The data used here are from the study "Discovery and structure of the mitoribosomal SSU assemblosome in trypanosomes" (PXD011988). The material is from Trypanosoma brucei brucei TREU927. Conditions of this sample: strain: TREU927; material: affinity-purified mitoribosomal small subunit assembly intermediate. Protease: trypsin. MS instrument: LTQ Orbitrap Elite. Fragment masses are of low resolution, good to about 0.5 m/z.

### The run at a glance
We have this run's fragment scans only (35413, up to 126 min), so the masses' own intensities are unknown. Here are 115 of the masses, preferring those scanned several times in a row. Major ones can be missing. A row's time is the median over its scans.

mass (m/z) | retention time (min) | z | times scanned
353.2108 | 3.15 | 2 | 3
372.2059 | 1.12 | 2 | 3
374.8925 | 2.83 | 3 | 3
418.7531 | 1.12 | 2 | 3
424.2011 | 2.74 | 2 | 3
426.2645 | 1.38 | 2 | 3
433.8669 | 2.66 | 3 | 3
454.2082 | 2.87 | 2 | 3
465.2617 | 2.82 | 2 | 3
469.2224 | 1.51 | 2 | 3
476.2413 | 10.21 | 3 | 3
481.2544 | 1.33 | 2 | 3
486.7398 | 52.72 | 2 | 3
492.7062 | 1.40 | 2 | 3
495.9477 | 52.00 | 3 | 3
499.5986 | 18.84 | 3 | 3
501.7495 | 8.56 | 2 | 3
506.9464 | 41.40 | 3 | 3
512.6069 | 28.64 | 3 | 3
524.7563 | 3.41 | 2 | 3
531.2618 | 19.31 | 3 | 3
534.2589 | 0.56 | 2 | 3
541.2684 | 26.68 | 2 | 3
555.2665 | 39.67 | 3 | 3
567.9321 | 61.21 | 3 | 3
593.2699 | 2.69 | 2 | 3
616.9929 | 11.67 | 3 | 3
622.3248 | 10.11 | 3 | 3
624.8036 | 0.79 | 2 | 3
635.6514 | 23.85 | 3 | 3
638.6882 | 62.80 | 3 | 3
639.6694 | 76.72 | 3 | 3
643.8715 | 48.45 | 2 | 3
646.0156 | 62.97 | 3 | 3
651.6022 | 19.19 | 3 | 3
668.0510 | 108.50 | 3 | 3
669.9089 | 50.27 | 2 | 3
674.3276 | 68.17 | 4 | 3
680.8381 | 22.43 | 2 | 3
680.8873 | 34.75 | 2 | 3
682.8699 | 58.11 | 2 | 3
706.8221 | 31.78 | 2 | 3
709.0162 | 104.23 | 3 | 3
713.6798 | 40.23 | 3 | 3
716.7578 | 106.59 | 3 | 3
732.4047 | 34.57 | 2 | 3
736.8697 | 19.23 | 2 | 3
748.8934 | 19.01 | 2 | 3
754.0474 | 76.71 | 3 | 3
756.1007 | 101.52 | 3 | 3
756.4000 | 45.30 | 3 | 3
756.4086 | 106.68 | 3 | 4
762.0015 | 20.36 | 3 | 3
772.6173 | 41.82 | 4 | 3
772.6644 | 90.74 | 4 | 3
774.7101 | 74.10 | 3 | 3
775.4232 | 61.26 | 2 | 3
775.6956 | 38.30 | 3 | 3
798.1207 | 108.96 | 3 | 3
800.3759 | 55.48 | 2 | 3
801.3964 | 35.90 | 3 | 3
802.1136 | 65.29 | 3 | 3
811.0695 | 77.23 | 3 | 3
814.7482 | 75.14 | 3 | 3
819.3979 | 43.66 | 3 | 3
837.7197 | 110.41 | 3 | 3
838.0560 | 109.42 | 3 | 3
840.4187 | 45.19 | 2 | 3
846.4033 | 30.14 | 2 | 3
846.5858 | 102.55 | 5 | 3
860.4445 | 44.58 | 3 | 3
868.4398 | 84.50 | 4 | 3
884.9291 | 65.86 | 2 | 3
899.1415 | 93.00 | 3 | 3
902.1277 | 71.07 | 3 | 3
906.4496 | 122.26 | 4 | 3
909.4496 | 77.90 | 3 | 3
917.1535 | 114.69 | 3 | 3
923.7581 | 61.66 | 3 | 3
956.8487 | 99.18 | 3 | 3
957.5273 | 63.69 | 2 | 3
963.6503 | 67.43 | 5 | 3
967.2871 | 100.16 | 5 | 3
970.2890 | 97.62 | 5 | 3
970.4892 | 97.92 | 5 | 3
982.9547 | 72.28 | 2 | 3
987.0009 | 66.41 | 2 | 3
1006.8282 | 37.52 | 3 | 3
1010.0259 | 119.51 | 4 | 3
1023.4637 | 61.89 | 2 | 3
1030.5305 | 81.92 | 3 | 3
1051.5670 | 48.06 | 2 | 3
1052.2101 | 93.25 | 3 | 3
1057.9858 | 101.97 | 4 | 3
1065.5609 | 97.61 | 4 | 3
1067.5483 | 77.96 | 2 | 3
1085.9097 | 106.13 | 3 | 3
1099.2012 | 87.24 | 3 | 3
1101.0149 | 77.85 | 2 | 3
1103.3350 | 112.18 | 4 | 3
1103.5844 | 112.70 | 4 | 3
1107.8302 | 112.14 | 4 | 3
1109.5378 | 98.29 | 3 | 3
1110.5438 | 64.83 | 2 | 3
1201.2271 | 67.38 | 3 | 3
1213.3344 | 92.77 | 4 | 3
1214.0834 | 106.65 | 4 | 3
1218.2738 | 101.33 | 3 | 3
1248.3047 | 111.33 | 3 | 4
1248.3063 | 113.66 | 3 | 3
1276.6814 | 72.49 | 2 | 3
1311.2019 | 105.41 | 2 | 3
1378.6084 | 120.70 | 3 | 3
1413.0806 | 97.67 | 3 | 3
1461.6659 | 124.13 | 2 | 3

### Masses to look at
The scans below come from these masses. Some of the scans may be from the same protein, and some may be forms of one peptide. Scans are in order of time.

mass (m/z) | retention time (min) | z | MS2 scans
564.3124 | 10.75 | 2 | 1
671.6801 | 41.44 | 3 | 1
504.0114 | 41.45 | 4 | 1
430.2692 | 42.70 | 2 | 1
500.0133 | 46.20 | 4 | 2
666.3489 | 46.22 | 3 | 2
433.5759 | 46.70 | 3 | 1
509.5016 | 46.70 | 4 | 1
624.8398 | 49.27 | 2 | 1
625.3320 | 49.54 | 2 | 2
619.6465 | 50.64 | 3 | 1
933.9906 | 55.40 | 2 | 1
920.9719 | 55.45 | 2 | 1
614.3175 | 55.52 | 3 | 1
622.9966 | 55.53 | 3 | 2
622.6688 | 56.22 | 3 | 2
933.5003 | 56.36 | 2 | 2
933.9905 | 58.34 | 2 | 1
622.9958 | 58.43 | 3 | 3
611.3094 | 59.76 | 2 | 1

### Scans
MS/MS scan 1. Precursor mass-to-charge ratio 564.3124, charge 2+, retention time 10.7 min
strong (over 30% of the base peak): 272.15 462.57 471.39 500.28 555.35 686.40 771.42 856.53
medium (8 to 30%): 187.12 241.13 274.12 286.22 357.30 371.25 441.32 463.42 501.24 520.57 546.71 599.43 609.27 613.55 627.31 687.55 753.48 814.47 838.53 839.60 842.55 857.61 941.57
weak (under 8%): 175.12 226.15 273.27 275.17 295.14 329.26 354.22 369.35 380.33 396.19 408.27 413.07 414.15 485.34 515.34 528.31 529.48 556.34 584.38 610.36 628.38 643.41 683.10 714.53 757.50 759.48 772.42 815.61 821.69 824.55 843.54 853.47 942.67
Match: SVVAGTQNVPR (almost certain)
Protein: Uncharacterized protein (Tb03.27F10.650, Q57WW5)
Annotation: 175.12 (y(1)+) | 272.15 (y(2)+) | 371.25 (y(3)+) | 485.34 (y(4)+) | 714.53 (y(6)+) | 771.42 (y(7)+) | 842.55 (y(8)+) | 941.57 (y(9)+) | 471.39 (y(9)++) | 187.12 (b(2)+) | 286.22 (b(3)+) | 357.30 (b(4)+) | 414.15 (b(5)+) | 515.34 (b(6)+) | 643.41 (b(7)+) | 757.50 (b(8)+) | 856.53 (b(9)+) | 354.22 (y(3)-NH3+) | 753.48 (y(7)-H2O+) | 824.55 (y(8)-H2O+) | 396.19 (b(5)-H2O+) | 838.53 (b(9)-H2O+) | 329.26 (a(4)+) | 555.35 (parent-H2O++) | 772.42 (y(7)+ 13C) | 843.54 (y(8)+ 13C) | 857.61 (b(9)+ 13C) | 942.67 (y(9)+ 13C)

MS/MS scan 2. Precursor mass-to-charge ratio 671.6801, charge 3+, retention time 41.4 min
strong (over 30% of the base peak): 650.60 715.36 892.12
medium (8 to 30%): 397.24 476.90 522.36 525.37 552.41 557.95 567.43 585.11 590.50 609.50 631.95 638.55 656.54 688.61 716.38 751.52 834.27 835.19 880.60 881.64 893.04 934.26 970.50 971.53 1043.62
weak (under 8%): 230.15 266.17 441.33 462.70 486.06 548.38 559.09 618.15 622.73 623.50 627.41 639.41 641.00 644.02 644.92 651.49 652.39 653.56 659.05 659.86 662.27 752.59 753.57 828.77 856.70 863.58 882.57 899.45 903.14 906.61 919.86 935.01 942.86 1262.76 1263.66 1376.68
Match: RM[+15.9949]TFYPSAYELIQLHK (almost certain)
Protein: Uncharacterized protein (Tb03.27F10.650, Q57WW5)
Annotation: 397.24 (y(3)+) | 525.37 (y(4)+) | 638.55 (y(5)+) | 751.52 (y(6)+) | 880.60 (y(7)+) | 1043.62 (y(8)+) | 522.36 (y(8)++) | 557.95 (y(9)++) | 552.41 (b(4)+) | 715.36 (b(5)+) | 899.45 (b(7)+) | 970.50 (b(8)+) | 567.43 (b(9)++) | 631.95 (b(10)++) | 688.61 (b(11)++) | 934.26 (b(15)++) | 266.17 (y(2)-H2O+) | 863.58 (y(7)-NH3+) | 641.00 (y(11)-H2O++) | 476.90 (b(8)-H2O++) | 639.41 (y(5)+ 13C) | 716.38 (b(5)+ 13C) | 752.59 (y(6)+ 13C) | 881.64 (y(7)+ 13C) | 971.53 (b(8)+ 13C)

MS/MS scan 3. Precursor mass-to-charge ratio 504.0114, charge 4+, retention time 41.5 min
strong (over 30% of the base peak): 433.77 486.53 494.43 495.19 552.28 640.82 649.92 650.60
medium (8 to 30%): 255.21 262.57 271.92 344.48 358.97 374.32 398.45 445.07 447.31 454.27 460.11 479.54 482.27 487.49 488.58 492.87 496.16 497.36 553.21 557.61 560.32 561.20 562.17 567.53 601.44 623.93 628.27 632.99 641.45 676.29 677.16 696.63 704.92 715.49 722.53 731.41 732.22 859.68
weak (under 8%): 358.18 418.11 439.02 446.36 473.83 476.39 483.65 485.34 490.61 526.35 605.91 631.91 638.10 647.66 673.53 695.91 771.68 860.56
The same neutral mass as scan 2, at another charge and at about the same time. Shared peaks include scan 2's b(4)+, b(5)+, b(9)++ and b(10)++.
Match: RM[+15.9949]TFYPSAYELIQLHK (highly likely)
Protein: Uncharacterized protein (Tb03.27F10.650, Q57WW5)
Annotation: 601.44 (y(10)++) | 649.92 (y(11)++) | 433.77 (y(11)+++) | 731.41 (y(12)++) | 552.28 (b(4)+) | 715.49 (b(5)+) | 358.18 (b(5)++) | 567.53 (b(9)++) | 631.91 (b(10)++) | 553.21 (b(4)+ 13C)

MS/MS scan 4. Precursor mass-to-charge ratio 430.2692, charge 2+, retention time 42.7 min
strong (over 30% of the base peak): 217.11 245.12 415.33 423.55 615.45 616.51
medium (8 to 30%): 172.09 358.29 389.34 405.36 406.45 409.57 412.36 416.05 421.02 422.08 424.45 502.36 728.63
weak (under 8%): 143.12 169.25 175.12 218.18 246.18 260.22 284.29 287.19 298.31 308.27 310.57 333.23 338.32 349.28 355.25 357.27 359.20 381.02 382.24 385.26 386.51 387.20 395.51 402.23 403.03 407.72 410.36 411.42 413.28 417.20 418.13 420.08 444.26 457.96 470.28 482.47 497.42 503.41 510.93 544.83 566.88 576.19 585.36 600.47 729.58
Match: MLLIELK (almost certain)
Protein: Glutaredoxin, putative (TB927.1.1770, Q4GZ42)
Annotation: 260.22 (y(2)+) | 389.34 (y(3)+) | 502.36 (y(4)+) | 615.45 (y(5)+) | 728.63 (y(6)+) | 245.12 (b(2)+) | 358.29 (b(3)+) | 600.47 (b(5)+) | 217.11 (a(2)+) | 422.08 (parent-NH3++) | 503.41 (y(4)+ 13C) | 616.51 (y(5)+ 13C) | 729.58 (y(6)+ 13C)

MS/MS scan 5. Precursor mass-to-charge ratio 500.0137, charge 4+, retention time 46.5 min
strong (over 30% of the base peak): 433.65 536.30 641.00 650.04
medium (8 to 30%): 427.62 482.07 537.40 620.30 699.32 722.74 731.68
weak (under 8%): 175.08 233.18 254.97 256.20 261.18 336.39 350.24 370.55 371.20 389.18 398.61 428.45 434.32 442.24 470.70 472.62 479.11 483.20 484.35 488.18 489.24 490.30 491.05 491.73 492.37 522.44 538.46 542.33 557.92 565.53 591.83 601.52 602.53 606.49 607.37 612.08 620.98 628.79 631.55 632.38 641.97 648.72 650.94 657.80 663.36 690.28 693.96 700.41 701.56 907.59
Relative to scan 3, the neutral mass is about 15.99 Da lighter. Recurring here: that scan's y(10)++, y(11)++, y(11)+++ and y(12)++. Shifted by that mass, divided by the ion's charge: that scan's b(4)+ to 536.30, b(5)+ to 699.32, b(5)++ to 350.24.
Match: RMTFYPSAYELIQLHK (highly likely)
Protein: Uncharacterized protein (Tb03.27F10.650, Q57WW5)
Annotation: 557.92 (y(9)++) | 601.52 (y(10)++) | 650.04 (y(11)++) | 433.65 (y(11)+++) | 731.68 (y(12)++) | 389.18 (b(3)+) | 536.30 (b(4)+) | 699.32 (b(5)+) | 350.24 (b(5)++) | 442.24 (b(7)++) | 620.30 (y(5)-H2O+) | 641.00 (y(11)-H2O++) | 427.62 (y(11)-H2O+++) | 482.07 (y(12)-H2O+++) | 722.74 (y(12)-H2O++ or y(12)-NH3++) | 537.40 (b(4)+ 13C) | 700.41 (b(5)+ 13C)

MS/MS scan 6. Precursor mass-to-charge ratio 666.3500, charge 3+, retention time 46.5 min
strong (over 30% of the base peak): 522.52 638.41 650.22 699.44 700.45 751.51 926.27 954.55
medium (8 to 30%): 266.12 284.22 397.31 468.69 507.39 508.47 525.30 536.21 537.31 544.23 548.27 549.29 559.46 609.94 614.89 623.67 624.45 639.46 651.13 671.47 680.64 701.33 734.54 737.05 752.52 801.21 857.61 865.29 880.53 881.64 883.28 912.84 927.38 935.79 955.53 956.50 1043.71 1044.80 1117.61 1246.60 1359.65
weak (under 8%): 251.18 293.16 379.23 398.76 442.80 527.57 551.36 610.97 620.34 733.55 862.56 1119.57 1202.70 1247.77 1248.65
Same neutral mass as scan 5, in a different charge state and at about the same time. Recurring here: that scan's b(4)+, b(5)+ and y(11)++.
Match: RMTFYPSAYELIQLHK (almost certain)
Protein: Uncharacterized protein (Tb03.27F10.650, Q57WW5)
Annotation: 284.22 (y(2)+) | 397.31 (y(3)+) | 525.30 (y(4)+) | 638.41 (y(5)+) | 751.51 (y(6)+) | 880.53 (y(7)+) | 1043.71 (y(8)+) | 522.52 (y(8)++) | 650.22 (y(11)++) | 536.21 (b(4)+) | 699.44 (b(5)+) | 398.76 (b(6)++) | 883.28 (b(7)+) | 954.55 (b(8)+) | 1117.61 (b(9)+) | 559.46 (b(9)++) | 1246.60 (b(10)+) | 623.67 (b(10)++) | 1359.65 (b(11)+) | 680.64 (b(11)++) | 737.05 (b(12)++) | 801.21 (b(13)++) | 857.61 (b(14)++) | 926.27 (b(15)++) | 266.12 (y(2)-H2O+) | 379.23 (y(3)-H2O+) | 507.39 (y(4)-H2O+) | 620.34 (y(5)-H2O+) | 733.55 (y(6)-H2O+) | 734.54 (y(6)-NH3+) | 862.56 (y(7)-H2O+) | 468.69 (b(8)-H2O++) | 671.47 (b(11)-H2O++ or a(5)+) | 537.31 (b(4)+ 13C) | 639.46 (y(5)+ 13C) | 700.45 (b(5)+ 13C) | 752.52 (y(6)+ 13C) | 955.53 (b(8)+ 13C) | 1044.80 (y(8)+ 13C) | 1247.77 (b(10)+ 13C)

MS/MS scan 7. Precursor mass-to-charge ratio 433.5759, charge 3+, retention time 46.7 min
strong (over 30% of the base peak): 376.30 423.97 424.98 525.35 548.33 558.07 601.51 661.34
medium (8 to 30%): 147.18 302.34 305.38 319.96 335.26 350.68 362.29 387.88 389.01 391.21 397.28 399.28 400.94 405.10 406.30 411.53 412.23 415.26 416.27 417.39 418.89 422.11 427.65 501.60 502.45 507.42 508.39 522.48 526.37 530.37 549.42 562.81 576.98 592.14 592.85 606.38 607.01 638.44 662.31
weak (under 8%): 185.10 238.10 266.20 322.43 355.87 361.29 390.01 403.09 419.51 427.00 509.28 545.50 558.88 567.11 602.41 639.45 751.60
Against scan 6, the neutral mass is about 698.32 Da lighter. Recurring here: scan 6's y(3)+, y(4)+, y(5)+, y(6)+ and y(8)++. Shifted by that mass, divided by the ion's charge: scan 6's b(7)+ to 185.10 (b(2)+ here), b(10)+ to 548.33 (b(5)+ here), b(11)+ to 661.34 (b(6)+ here), b(12)++ to 387.88 (b(7)++ here), b(15)++ to 576.98 (b(10)++ here).
Match: PSAYELIQLHK (almost certain)
Protein: Uncharacterized protein (Tb03.27F10.650, Q57WW5)
Annotation: 147.18 (y(1)+) | 397.28 (y(3)+) | 525.35 (y(4)+) | 638.44 (y(5)+) | 319.96 (y(5)++) | 751.60 (y(6)+) | 376.30 (y(6)++) | 522.48 (y(8)++) | 558.07 (y(9)++) | 601.51 (y(10)++) | 185.10 (b(2)+) | 548.33 (b(5)+) | 661.34 (b(6)+) | 387.88 (b(7)++) | 576.98 (b(10)++) | 238.10 (b(3)-H2O+) | 391.21 (a(4)+) | 427.65 (parent-H2O+++) | 526.37 (y(4)+ 13C) | 549.42 (b(5)+ 13C) | 639.45 (y(5)+ 13C) | 662.31 (b(6)+ 13C)

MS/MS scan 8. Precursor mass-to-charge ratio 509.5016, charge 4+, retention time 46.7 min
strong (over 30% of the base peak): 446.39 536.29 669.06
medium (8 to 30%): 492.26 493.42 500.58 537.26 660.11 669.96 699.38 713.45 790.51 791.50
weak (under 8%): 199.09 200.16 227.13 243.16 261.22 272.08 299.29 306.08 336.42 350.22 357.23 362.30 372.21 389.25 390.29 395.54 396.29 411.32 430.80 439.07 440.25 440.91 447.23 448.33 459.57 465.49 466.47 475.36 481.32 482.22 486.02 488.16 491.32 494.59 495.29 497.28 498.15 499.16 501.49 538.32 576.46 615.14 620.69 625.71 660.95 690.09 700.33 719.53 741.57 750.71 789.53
Match: no peptide assigned

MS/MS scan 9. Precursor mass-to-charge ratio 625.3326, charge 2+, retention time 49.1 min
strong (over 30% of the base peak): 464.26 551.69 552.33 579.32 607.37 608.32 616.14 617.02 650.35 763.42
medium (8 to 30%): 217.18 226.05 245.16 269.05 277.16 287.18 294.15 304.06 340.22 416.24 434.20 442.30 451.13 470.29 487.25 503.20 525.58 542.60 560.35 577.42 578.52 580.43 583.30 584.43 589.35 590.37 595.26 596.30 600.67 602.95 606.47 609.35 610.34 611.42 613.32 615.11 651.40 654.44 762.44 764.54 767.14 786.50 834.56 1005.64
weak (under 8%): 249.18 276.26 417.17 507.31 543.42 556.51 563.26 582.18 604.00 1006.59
Match: FPGNALAN[+0.9840]GLFK (almost certain)
Protein: Uncharacterized protein (Tb03.27F10.650, Q57WW5)
Annotation: 294.15 (y(2)+) | 464.26 (y(4)+) | 579.32 (y(5)+) | 650.35 (y(6)+) | 763.42 (y(7)+) | 834.56 (y(8)+) | 1005.64 (y(10)+) | 551.69 (y(11)++) | 245.16 (b(2)+) | 416.24 (b(4)+) | 487.25 (b(5)+) | 786.50 (b(8)+) | 276.26 (y(2)-H2O+) | 277.16 (y(2)-NH3+) | 470.29 (b(5)-NH3+) | 582.18 (b(6)-H2O+) | 583.30 (b(6)-NH3+) | 217.18 (a(2)+) | 616.14 (parent-H2O++) | 584.43 (b(6)-NH3+ 13C) | 651.40 (y(6)+ 13C) | 764.54 (y(7)+ 13C) | 1006.59 (y(10)+ 13C)

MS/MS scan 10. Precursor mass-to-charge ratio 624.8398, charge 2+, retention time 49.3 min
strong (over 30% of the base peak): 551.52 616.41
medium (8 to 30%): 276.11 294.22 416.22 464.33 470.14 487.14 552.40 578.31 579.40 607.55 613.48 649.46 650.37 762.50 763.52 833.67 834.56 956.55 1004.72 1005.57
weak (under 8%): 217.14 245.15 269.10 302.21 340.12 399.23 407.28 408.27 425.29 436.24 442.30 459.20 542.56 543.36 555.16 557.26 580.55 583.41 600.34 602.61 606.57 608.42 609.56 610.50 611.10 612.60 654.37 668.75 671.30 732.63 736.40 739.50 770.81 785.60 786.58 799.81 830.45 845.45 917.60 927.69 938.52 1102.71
Compared with scan 9, this peptide measures about 0.99 Da lighter. Shared peaks include scan 9's b(2)+, b(4)+, b(5)+, y(2)+, y(4)+ and y(11)++.
Match: FPGNALANGLFK (almost certain)
Protein: Uncharacterized protein (Tb03.27F10.650, Q57WW5)
Annotation: 294.22 (y(2)+) | 407.28 (y(3)+) | 464.33 (y(4)+) | 578.31 (y(5)+) | 649.46 (y(6)+) | 762.50 (y(7)+) | 833.67 (y(8)+) | 1004.72 (y(10)+) | 551.52 (y(11)++) | 245.15 (b(2)+) | 302.21 (b(3)+) | 416.22 (b(4)+) | 487.14 (b(5)+) | 600.34 (b(6)+) | 671.30 (b(7)+) | 1102.71 (b(11)+) | 276.11 (y(2)-H2O+) | 399.23 (b(4)-NH3+) | 470.14 (b(5)-NH3+) | 583.41 (b(6)-NH3+) | 654.37 (b(7)-NH3+) | 938.52 (b(10)-NH3+) | 217.14 (a(2)+) | 459.20 (a(5)+) | 763.52 (y(7)+ 13C) | 1005.57 (y(10)+ 13C)

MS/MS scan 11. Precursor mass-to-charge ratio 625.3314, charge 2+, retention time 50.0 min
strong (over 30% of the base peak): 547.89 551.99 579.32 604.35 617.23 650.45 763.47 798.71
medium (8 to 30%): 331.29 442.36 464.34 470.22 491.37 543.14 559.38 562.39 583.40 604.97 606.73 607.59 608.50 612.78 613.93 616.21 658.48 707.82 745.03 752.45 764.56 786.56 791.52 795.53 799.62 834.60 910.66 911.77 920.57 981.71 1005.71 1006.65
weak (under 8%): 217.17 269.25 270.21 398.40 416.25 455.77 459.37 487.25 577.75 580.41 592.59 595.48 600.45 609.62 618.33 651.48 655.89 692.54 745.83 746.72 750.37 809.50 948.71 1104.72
The same precursor as scan 9. Shared peaks include that scan's b(8)+, y(4)+, y(5)+, y(6)+, y(7)+, y(8)+, y(10)+ and y(11)++.
Match: FPGNALAN[+0.9840]GLFK (almost certain)
Protein: Uncharacterized protein (Tb03.27F10.650, Q57WW5)
Annotation: 464.34 (y(4)+) | 579.32 (y(5)+) | 650.45 (y(6)+) | 763.47 (y(7)+) | 834.60 (y(8)+) | 948.71 (y(9)+) | 1005.71 (y(10)+) | 551.99 (y(11)++) | 416.25 (b(4)+) | 487.25 (b(5)+) | 600.45 (b(6)+) | 786.56 (b(8)+) | 562.39 (y(5)-NH3+) | 398.40 (b(4)-H2O+) | 470.22 (b(5)-NH3+) | 583.40 (b(6)-NH3+) | 217.17 (a(2)+) | 459.37 (a(5)+) | 616.21 (parent-H2O++) | 617.23 (parent-NH3++) | 580.41 (y(5)+ 13C) | 651.48 (y(6)+ 13C) | 764.56 (y(7)+ 13C) | 1006.65 (y(10)+ 13C)

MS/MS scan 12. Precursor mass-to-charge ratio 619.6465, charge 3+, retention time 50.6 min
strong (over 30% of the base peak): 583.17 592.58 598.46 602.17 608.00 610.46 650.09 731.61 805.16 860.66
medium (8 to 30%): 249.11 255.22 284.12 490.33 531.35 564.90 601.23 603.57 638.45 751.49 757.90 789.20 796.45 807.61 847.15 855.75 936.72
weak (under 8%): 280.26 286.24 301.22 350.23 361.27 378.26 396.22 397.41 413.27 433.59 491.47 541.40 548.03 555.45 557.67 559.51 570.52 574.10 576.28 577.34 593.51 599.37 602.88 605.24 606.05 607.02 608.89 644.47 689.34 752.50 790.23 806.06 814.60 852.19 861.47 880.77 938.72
Against scan 3, the neutral mass is about 156.10 Da lighter. Shared peaks include that scan's y(11)++ and y(12)++. Moved by the same mass: that scan's b(4)+ to 396.22 (b(3)+ here).
Match: M[+15.9949]TFYPSAYELIQLHK (almost certain)
Protein: Uncharacterized protein (Tb03.27F10.650, Q57WW5)
Annotation: 284.12 (y(2)+) | 638.45 (y(5)+) | 751.49 (y(6)+) | 650.09 (y(11)++) | 731.61 (y(12)++) | 805.16 (y(13)++) | 249.11 (b(2)+) | 396.22 (b(3)+) | 610.46 (b(10)++) | 601.23 (y(10)++ or b(10)-H2O++) | 855.75 (y(14)++ or b(14)++) | 752.50 (y(6)+ 13C)

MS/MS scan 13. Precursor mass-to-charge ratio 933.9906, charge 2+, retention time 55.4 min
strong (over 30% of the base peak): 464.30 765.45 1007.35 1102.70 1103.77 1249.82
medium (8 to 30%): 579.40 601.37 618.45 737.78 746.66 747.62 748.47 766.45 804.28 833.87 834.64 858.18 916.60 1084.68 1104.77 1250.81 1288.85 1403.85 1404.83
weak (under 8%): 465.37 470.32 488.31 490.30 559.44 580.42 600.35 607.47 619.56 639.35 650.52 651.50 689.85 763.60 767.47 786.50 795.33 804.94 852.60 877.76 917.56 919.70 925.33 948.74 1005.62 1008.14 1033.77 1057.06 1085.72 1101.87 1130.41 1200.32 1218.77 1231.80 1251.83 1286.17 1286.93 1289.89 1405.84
Against scan 9, the neutral mass is about 617.32 Da heavier. Recurring here: that scan's y(4)+, y(5)+, y(6)+, y(7)+ and y(8)+. Shifted by that mass: scan 9's b(4)+ to 1033.77 (b(9)+ here), b(8)+ to 1403.85 (b(13)+ here).
Match: IFDNKFPGNALAN[+0.9840]GLFK (almost certain)
Protein: Uncharacterized protein (Tb03.27F10.650, Q57WW5)
Annotation: 464.30 (y(4)+) | 579.40 (y(5)+) | 650.52 (y(6)+) | 763.60 (y(7)+) | 834.64 (y(8)+) | 948.74 (y(9)+) | 1102.70 (y(11)+) | 1249.82 (y(12)+) | 746.66 (y(14)++) | 804.28 (y(15)++) | 877.76 (y(16)++) | 490.30 (b(4)+) | 618.45 (b(5)+) | 765.45 (b(6)+) | 919.70 (b(8)+) | 1033.77 (b(9)+) | 1288.85 (b(12)+) | 1403.85 (b(13)+) | 1084.68 (y(11)-H2O+) | 1231.80 (y(12)-H2O+) | 600.35 (b(5)-H2O+) | 601.37 (b(5)-NH3+) | 465.37 (y(4)+ 13C) | 580.42 (y(5)+ 13C) | 619.56 (b(5)+ 13C) | 651.50 (y(6)+ 13C) | 766.45 (b(6)+ 13C) | 1103.77 (y(11)+ 13C) | 1250.81 (y(12)+ 13C) | 1289.89 (b(12)+ 13C) | 1404.83 (b(13)+ 13C)

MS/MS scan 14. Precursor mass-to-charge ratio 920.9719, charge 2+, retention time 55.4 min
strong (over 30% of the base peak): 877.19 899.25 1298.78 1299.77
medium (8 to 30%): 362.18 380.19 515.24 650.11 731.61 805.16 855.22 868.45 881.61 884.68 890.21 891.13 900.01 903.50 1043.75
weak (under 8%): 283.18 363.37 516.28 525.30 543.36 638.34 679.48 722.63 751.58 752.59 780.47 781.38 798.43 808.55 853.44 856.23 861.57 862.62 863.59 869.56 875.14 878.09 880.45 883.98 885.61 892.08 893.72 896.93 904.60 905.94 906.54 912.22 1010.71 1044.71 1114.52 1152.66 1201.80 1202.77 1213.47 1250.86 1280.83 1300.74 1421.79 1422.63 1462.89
Compared with scan 12, this peptide measures about 15.99 Da lighter. Shared peaks include scan 12's y(5)+, y(6)+, y(11)++, y(12)++ and y(13)++. Shifted by that mass: scan 12's b(3)+ to 380.19.
Match: MTFYPSAYELIQLHK (almost certain)
Protein: Uncharacterized protein (Tb03.27F10.650, Q57WW5)
Annotation: 638.34 (y(5)+) | 751.58 (y(6)+) | 880.45 (y(7)+) | 1043.75 (y(8)+) | 1114.52 (y(9)+) | 1201.80 (y(10)+) | 1298.78 (y(11)+) | 650.11 (y(11)++) | 731.61 (y(12)++) | 805.16 (y(13)++) | 380.19 (b(3)+) | 543.36 (b(4)+) | 798.43 (b(7)+) | 863.59 (y(7)-NH3+) | 1280.83 (y(11)-H2O+) | 362.18 (b(3)-H2O+) | 780.47 (b(7)-H2O+) | 515.24 (a(4)+) | 363.37 (b(3)-H2O+ 13C) | 1044.71 (y(8)+ 13C) | 1202.77 (y(10)+ 13C) | 1299.77 (y(11)+ 13C)

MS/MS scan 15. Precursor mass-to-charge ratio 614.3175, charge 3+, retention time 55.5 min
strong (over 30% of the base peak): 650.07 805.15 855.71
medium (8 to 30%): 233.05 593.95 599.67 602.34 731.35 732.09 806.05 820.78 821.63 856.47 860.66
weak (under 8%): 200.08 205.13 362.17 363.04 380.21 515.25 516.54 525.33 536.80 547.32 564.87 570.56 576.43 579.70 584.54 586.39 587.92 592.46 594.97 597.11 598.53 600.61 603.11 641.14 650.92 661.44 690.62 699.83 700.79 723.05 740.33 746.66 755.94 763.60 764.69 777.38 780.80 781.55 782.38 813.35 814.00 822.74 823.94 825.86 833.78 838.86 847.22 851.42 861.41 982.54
The same neutral mass as scan 14, in a different charge state and at about the same time. Recurring here: scan 14's y(11)++, y(12)++ and y(13)++.
Match: MTFYPSAYELIQLHK (highly likely)
Protein: Uncharacterized protein (Tb03.27F10.650, Q57WW5)
Annotation: 650.07 (y(11)++) | 731.35 (y(12)++) | 805.15 (y(13)++) | 855.71 (y(14)++) | 233.05 (b(2)+) | 602.34 (b(10)++) | 362.17 (b(3)-H2O+) | 205.13 (a(2)+) | 515.25 (a(4)+) | 363.04 (b(3)-H2O+ 13C)

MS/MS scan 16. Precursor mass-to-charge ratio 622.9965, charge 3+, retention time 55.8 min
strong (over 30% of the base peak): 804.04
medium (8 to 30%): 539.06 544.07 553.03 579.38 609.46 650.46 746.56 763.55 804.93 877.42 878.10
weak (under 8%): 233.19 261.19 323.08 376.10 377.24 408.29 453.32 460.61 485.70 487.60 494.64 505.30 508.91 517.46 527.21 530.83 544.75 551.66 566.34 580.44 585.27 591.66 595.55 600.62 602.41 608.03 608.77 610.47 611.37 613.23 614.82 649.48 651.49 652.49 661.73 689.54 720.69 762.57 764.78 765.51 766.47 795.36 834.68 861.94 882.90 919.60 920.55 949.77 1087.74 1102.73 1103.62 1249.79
The same neutral mass as scan 13, at another charge and at about the same time. Recurring here: that scan's y(5)+, y(6)+, y(7)+, y(11)+, y(12)+, y(14)++, y(15)++ and y(16)++.
Match: IFDNKFPGNALAN[+0.9840]GLFK (more likely than not)
Protein: Uncharacterized protein (Tb03.27F10.650, Q57WW5), if the peptide is right
Annotation: 579.38 (y(5)+) | 650.46 (y(6)+) | 763.55 (y(7)+) | 1102.73 (y(11)+) | 1249.79 (y(12)+) | 689.54 (y(13)++) | 746.56 (y(14)++) | 804.04 (y(15)++) | 877.42 (y(16)++) | 261.19 (b(2)+) | 765.51 (b(6)+) | 919.60 (b(8)+) | 517.46 (b(9)++) | 553.03 (b(10)++) | 609.46 (b(11)++) | 544.07 (b(10)-H2O++) | 580.44 (y(5)+ 13C) | 651.49 (y(6)+ 13C) | 766.47 (b(6)+ 13C) | 920.55 (b(8)+ 13C) | 1103.62 (y(11)+ 13C)

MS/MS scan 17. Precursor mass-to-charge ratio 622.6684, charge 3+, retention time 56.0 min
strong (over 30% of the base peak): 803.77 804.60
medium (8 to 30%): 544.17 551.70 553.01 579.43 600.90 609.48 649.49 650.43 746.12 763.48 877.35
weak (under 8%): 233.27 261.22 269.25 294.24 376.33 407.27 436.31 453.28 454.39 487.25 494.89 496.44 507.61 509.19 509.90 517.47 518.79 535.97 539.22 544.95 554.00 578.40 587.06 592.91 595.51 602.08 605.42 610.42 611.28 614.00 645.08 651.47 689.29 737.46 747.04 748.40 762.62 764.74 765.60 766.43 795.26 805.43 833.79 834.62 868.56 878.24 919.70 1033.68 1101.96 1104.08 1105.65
Compared with scan 10, this peptide measures about 617.32 Da heavier. The peaks in common include scan 10's y(2)+, y(5)+, y(6)+, y(7)+ and y(11)++.
Match: IFDNKFPGNALANGLFK (almost certain)
Protein: Uncharacterized protein (Tb03.27F10.650, Q57WW5)
Annotation: 294.24 (y(2)+) | 578.40 (y(5)+) | 649.49 (y(6)+) | 762.62 (y(7)+) | 551.70 (y(11)++) | 746.12 (y(14)++) | 803.77 (y(15)++) | 877.35 (y(16)++) | 261.22 (b(2)+) | 376.33 (b(3)+) | 765.60 (b(6)+) | 517.47 (b(9)++) | 553.01 (b(10)++) | 609.48 (b(11)++) | 645.08 (b(12)++) | 748.40 (b(6)-NH3+) | 233.27 (a(2)+) | 544.17 (b(10)-H2O++ or b(10)-NH3++) | 579.43 (y(16)-H2O+++ or y(16)-NH3+++) | 766.43 (b(6)+ 13C)

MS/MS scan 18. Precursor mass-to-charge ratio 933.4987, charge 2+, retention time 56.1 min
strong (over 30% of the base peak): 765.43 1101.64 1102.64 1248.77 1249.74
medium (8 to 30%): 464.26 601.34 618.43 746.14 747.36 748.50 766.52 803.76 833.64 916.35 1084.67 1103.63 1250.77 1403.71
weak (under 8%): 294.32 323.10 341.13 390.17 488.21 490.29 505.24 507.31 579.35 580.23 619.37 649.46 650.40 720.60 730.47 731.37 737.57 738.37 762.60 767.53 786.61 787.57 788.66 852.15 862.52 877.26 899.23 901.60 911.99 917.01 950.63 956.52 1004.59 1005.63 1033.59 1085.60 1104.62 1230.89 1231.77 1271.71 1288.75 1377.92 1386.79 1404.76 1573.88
Same neutral mass as scan 17, at another charge and at about the same time. The peaks in common include that scan's b(6)+, y(2)+, y(6)+, y(7)+, y(14)++, y(15)++ and y(16)++.
Match: IFDNKFPGNALANGLFK (almost certain)
Protein: Uncharacterized protein (Tb03.27F10.650, Q57WW5)
Annotation: 294.32 (y(2)+) | 464.26 (y(4)+) | 649.46 (y(6)+) | 762.60 (y(7)+) | 833.64 (y(8)+) | 1004.59 (y(10)+) | 1101.64 (y(11)+) | 1248.77 (y(12)+) | 746.14 (y(14)++) | 803.76 (y(15)++) | 877.26 (y(16)++) | 490.29 (b(4)+) | 618.43 (b(5)+) | 765.43 (b(6)+) | 862.52 (b(7)+) | 1033.59 (b(9)+) | 1104.62 (b(10)+) | 1288.75 (b(12)+) | 1084.67 (y(11)-NH3+) | 1231.77 (y(12)-NH3+) | 601.34 (b(5)-NH3+) | 901.60 (b(8)-H2O+) | 1271.71 (b(12)-NH3+) | 737.57 (a(6)+) | 1005.63 (a(9)+) | 619.37 (b(5)+ 13C) | 766.52 (b(6)+ 13C) | 1085.60 (y(11)-NH3+ 13C)

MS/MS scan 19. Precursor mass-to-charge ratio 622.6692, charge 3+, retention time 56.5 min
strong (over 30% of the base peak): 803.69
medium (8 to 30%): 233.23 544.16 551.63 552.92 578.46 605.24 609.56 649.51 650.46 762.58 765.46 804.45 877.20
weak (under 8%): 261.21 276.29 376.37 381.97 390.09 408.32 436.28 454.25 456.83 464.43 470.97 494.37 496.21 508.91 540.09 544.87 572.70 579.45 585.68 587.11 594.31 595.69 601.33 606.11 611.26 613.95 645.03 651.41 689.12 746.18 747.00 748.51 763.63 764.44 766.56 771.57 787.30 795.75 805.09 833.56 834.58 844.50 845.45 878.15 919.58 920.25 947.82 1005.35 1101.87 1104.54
The same precursor as scan 17. Recurring here: scan 17's b(11)++, y(5)+, y(6)+, y(7)+, y(11)++, y(14)++, y(15)++ and y(16)++.
Match: IFDNKFPGNALANGLFK (almost certain)
Protein: Uncharacterized protein (Tb03.27F10.650, Q57WW5)
Annotation: 464.43 (y(4)+) | 578.46 (y(5)+) | 649.51 (y(6)+) | 762.58 (y(7)+) | 381.97 (y(7)++) | 833.56 (y(8)+) | 551.63 (y(11)++) | 689.12 (y(13)++) | 746.18 (y(14)++) | 803.69 (y(15)++) | 877.20 (y(16)++) | 261.21 (b(2)+) | 376.37 (b(3)+) | 765.46 (b(6)+) | 919.58 (b(8)+) | 552.92 (b(10)++) | 609.56 (b(11)++) | 748.51 (b(6)-NH3+) | 844.50 (b(7)-H2O+) | 544.16 (b(10)-H2O++) | 233.23 (a(2)+) | 579.45 (y(5)+ 13C) | 763.63 (y(7)+ 13C) | 766.56 (b(6)+ 13C)

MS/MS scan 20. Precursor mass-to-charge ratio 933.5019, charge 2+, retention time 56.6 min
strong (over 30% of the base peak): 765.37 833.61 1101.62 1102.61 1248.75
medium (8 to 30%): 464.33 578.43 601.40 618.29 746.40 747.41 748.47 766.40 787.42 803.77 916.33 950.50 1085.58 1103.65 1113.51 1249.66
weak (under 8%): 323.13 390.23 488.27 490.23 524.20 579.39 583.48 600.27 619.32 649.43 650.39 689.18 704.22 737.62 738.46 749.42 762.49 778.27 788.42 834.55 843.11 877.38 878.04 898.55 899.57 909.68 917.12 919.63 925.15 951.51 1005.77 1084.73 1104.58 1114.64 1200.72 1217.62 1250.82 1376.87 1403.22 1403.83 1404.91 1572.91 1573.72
Same neutral mass as scan 19, in a different charge state and at about the same time. Recurring here: scan 19's b(8)+, y(4)+, y(5)+, y(6)+, y(7)+, y(8)+, y(14)++ and y(15)++.
Match: IFDNKFPGNALANGLFK (almost certain)
Protein: Uncharacterized protein (Tb03.27F10.650, Q57WW5)
Annotation: 464.33 (y(4)+) | 578.43 (y(5)+) | 649.43 (y(6)+) | 762.49 (y(7)+) | 833.61 (y(8)+) | 1101.62 (y(11)+) | 1248.75 (y(12)+) | 1376.87 (y(13)+) | 746.40 (y(14)++) | 803.77 (y(15)++) | 490.23 (b(4)+) | 618.29 (b(5)+) | 765.37 (b(6)+) | 919.63 (b(8)+) | 1217.62 (b(11)+) | 1572.91 (b(15)+) | 390.23 (y(3)-NH3+) | 1084.73 (y(11)-NH3+) | 600.27 (b(5)-H2O+) | 601.40 (b(5)-NH3+) | 747.41 (b(6)-H2O+) | 1200.72 (b(11)-NH3+) | 619.32 (b(5)+ 13C) | 766.40 (b(6)+ 13C) | 1102.61 (y(11)+ 13C) | 1249.66 (y(12)+ 13C) | 1573.72 (b(15)+ 13C)

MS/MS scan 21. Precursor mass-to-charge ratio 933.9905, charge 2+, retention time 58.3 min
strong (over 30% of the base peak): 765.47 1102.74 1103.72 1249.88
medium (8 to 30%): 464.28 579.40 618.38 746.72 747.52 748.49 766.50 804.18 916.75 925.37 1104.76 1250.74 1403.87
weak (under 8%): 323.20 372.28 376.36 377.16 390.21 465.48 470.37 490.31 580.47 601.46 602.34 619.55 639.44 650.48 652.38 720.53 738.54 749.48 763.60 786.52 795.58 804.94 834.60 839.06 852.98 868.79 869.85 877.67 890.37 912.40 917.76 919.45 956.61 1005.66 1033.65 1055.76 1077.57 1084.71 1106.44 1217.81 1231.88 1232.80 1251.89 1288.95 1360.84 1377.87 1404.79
Same precursor as scan 13, but 3 min later. Shared peaks include that scan's y(5)+, y(6)+, y(7)+, y(11)+, y(12)+, y(14)++, y(15)++ and y(16)++.
Match: IFDNKFPGNALAN[+0.9840]GLFK (almost certain)
Protein: Uncharacterized protein (Tb03.27F10.650, Q57WW5)
Annotation: 464.28 (y(4)+) | 579.40 (y(5)+) | 650.48 (y(6)+) | 763.60 (y(7)+) | 1102.74 (y(11)+) | 1249.88 (y(12)+) | 1377.87 (y(13)+) | 746.72 (y(14)++) | 804.18 (y(15)++) | 877.67 (y(16)++) | 376.36 (b(3)+) | 490.31 (b(4)+) | 618.38 (b(5)+) | 765.47 (b(6)+) | 919.45 (b(8)+) | 1033.65 (b(9)+) | 1217.81 (b(11)+) | 1288.95 (b(12)+) | 1403.87 (b(13)+) | 1084.71 (y(11)-H2O+) | 1232.80 (y(12)-NH3+) | 1360.84 (y(13)-NH3+) | 601.46 (b(5)-NH3+) | 748.49 (b(6)-NH3+) | 925.37 (parent-H2O++) | 602.34 (b(5)-NH3+ 13C) | 619.55 (b(5)+ 13C) | 749.48 (b(6)-NH3+ 13C) | 766.50 (b(6)+ 13C) | 1103.72 (y(11)+ 13C) | 1250.74 (y(12)+ 13C) | 1404.79 (b(13)+ 13C)

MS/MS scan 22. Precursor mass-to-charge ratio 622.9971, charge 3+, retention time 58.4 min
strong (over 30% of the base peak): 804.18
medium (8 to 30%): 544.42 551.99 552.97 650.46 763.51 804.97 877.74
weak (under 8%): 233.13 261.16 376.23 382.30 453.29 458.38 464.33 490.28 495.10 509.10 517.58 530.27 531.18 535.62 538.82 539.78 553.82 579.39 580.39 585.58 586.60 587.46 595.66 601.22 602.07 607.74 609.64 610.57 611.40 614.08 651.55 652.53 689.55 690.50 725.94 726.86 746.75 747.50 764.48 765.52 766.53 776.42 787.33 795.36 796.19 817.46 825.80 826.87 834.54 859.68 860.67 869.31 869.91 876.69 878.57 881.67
The same neutral mass as scan 13, at another charge, but 3 min later. The peaks in common include scan 13's b(6)+, y(4)+, y(5)+, y(6)+, y(7)+, y(8)+, y(15)++ and y(16)++.
Match: IFDNKFPGNALAN[+0.9840]GLFK (almost certain)
Protein: Uncharacterized protein (Tb03.27F10.650, Q57WW5)
Annotation: 464.33 (y(4)+) | 579.39 (y(5)+) | 650.46 (y(6)+) | 763.51 (y(7)+) | 382.30 (y(7)++) | 834.54 (y(8)+) | 551.99 (y(11)++) | 689.55 (y(13)++) | 804.18 (y(15)++) | 877.74 (y(16)++) | 261.16 (b(2)+) | 765.52 (b(6)+) | 552.97 (b(10)++) | 747.50 (b(6)-H2O+) | 580.39 (y(5)+ 13C) | 651.55 (y(6)+ 13C) | 764.48 (y(7)+ 13C) | 766.53 (b(6)+ 13C)

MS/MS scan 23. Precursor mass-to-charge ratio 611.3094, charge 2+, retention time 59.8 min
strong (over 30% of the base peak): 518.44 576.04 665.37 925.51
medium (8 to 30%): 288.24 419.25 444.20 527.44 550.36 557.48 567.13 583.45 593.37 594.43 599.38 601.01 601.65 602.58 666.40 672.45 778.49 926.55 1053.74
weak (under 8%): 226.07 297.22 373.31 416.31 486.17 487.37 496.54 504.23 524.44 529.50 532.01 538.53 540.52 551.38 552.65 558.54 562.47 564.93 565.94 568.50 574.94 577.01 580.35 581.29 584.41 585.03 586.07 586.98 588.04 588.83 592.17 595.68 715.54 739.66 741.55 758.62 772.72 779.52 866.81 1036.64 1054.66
Match: APQFLDMMLR (almost certain)
Protein: Glutaredoxin, putative (TB927.1.1770, Q4GZ42)
Annotation: 288.24 (y(2)+) | 419.25 (y(3)+) | 550.36 (y(4)+) | 665.37 (y(5)+) | 778.49 (y(6)+) | 925.51 (y(7)+) | 1053.74 (y(8)+) | 527.44 (y(8)++) | 576.04 (y(9)++) | 297.22 (b(3)+) | 444.20 (b(4)+) | 557.48 (b(5)+) | 672.45 (b(6)+) | 1036.64 (y(8)-NH3+) | 518.44 (y(8)-H2O++) | 416.31 (a(4)+) | 551.38 (y(4)+ 13C) | 558.54 (b(5)+ 13C) | 666.40 (y(5)+ 13C) | 779.52 (y(6)+ 13C) | 926.55 (y(7)+ 13C) | 1054.66 (y(8)+ 13C)

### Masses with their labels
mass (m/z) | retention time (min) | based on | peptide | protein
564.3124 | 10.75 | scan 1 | SVVAGTQNVPR | Tb03.27F10.650
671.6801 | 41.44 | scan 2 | RM[+15.9949]TFYPSAYELIQLHK | Tb03.27F10.650
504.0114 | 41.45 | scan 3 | RM[+15.9949]TFYPSAYELIQLHK | Tb03.27F10.650
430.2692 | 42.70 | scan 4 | MLLIELK | Glutaredoxin, putative (Q4GZ42)
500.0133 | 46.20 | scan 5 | RMTFYPSAYELIQLHK | Tb03.27F10.650
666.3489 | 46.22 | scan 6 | RMTFYPSAYELIQLHK | Tb03.27F10.650
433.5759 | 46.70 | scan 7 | PSAYELIQLHK | Tb03.27F10.650
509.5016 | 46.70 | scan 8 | unassigned | -
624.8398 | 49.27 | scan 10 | FPGNALANGLFK | Tb03.27F10.650
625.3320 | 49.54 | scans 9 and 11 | FPGNALAN[+0.9840]GLFK | Tb03.27F10.650
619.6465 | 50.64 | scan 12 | M[+15.9949]TFYPSAYELIQLHK | Tb03.27F10.650
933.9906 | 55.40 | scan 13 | IFDNKFPGNALAN[+0.9840]GLFK | Tb03.27F10.650
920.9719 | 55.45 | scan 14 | MTFYPSAYELIQLHK | Tb03.27F10.650
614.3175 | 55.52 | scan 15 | MTFYPSAYELIQLHK | Tb03.27F10.650
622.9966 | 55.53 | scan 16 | IFDNKFPGNALAN[+0.9840]GLFK (uncertain) | Tb03.27F10.650, if the peptide is right
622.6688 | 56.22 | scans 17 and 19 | IFDNKFPGNALANGLFK | Tb03.27F10.650
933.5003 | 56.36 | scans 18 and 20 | IFDNKFPGNALANGLFK | Tb03.27F10.650
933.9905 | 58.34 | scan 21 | IFDNKFPGNALAN[+0.9840]GLFK | Tb03.27F10.650
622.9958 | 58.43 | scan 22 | IFDNKFPGNALAN[+0.9840]GLFK | Tb03.27F10.650
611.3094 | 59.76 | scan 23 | APQFLDMMLR | Glutaredoxin, putative (Q4GZ42)

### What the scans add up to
- Scans 1, 2, 3, 5, 6, 7, 9, 10, 11, 12, 13, 14, 15, 17, 18, 19, 20, 21 and 22: 6 peptides of Uncharacterized protein (Tb03.27F10.650, Q57WW5). These scans cover residues 12-38 and 53-69 of its 188 residues. Scan 16 may belong here too.
- Scans 4 and 23: 2 peptides of Glutaredoxin, putative (TB927.1.1770, Q4GZ42). These scans cover residues 10-19 and 39-45 of its 107 residues.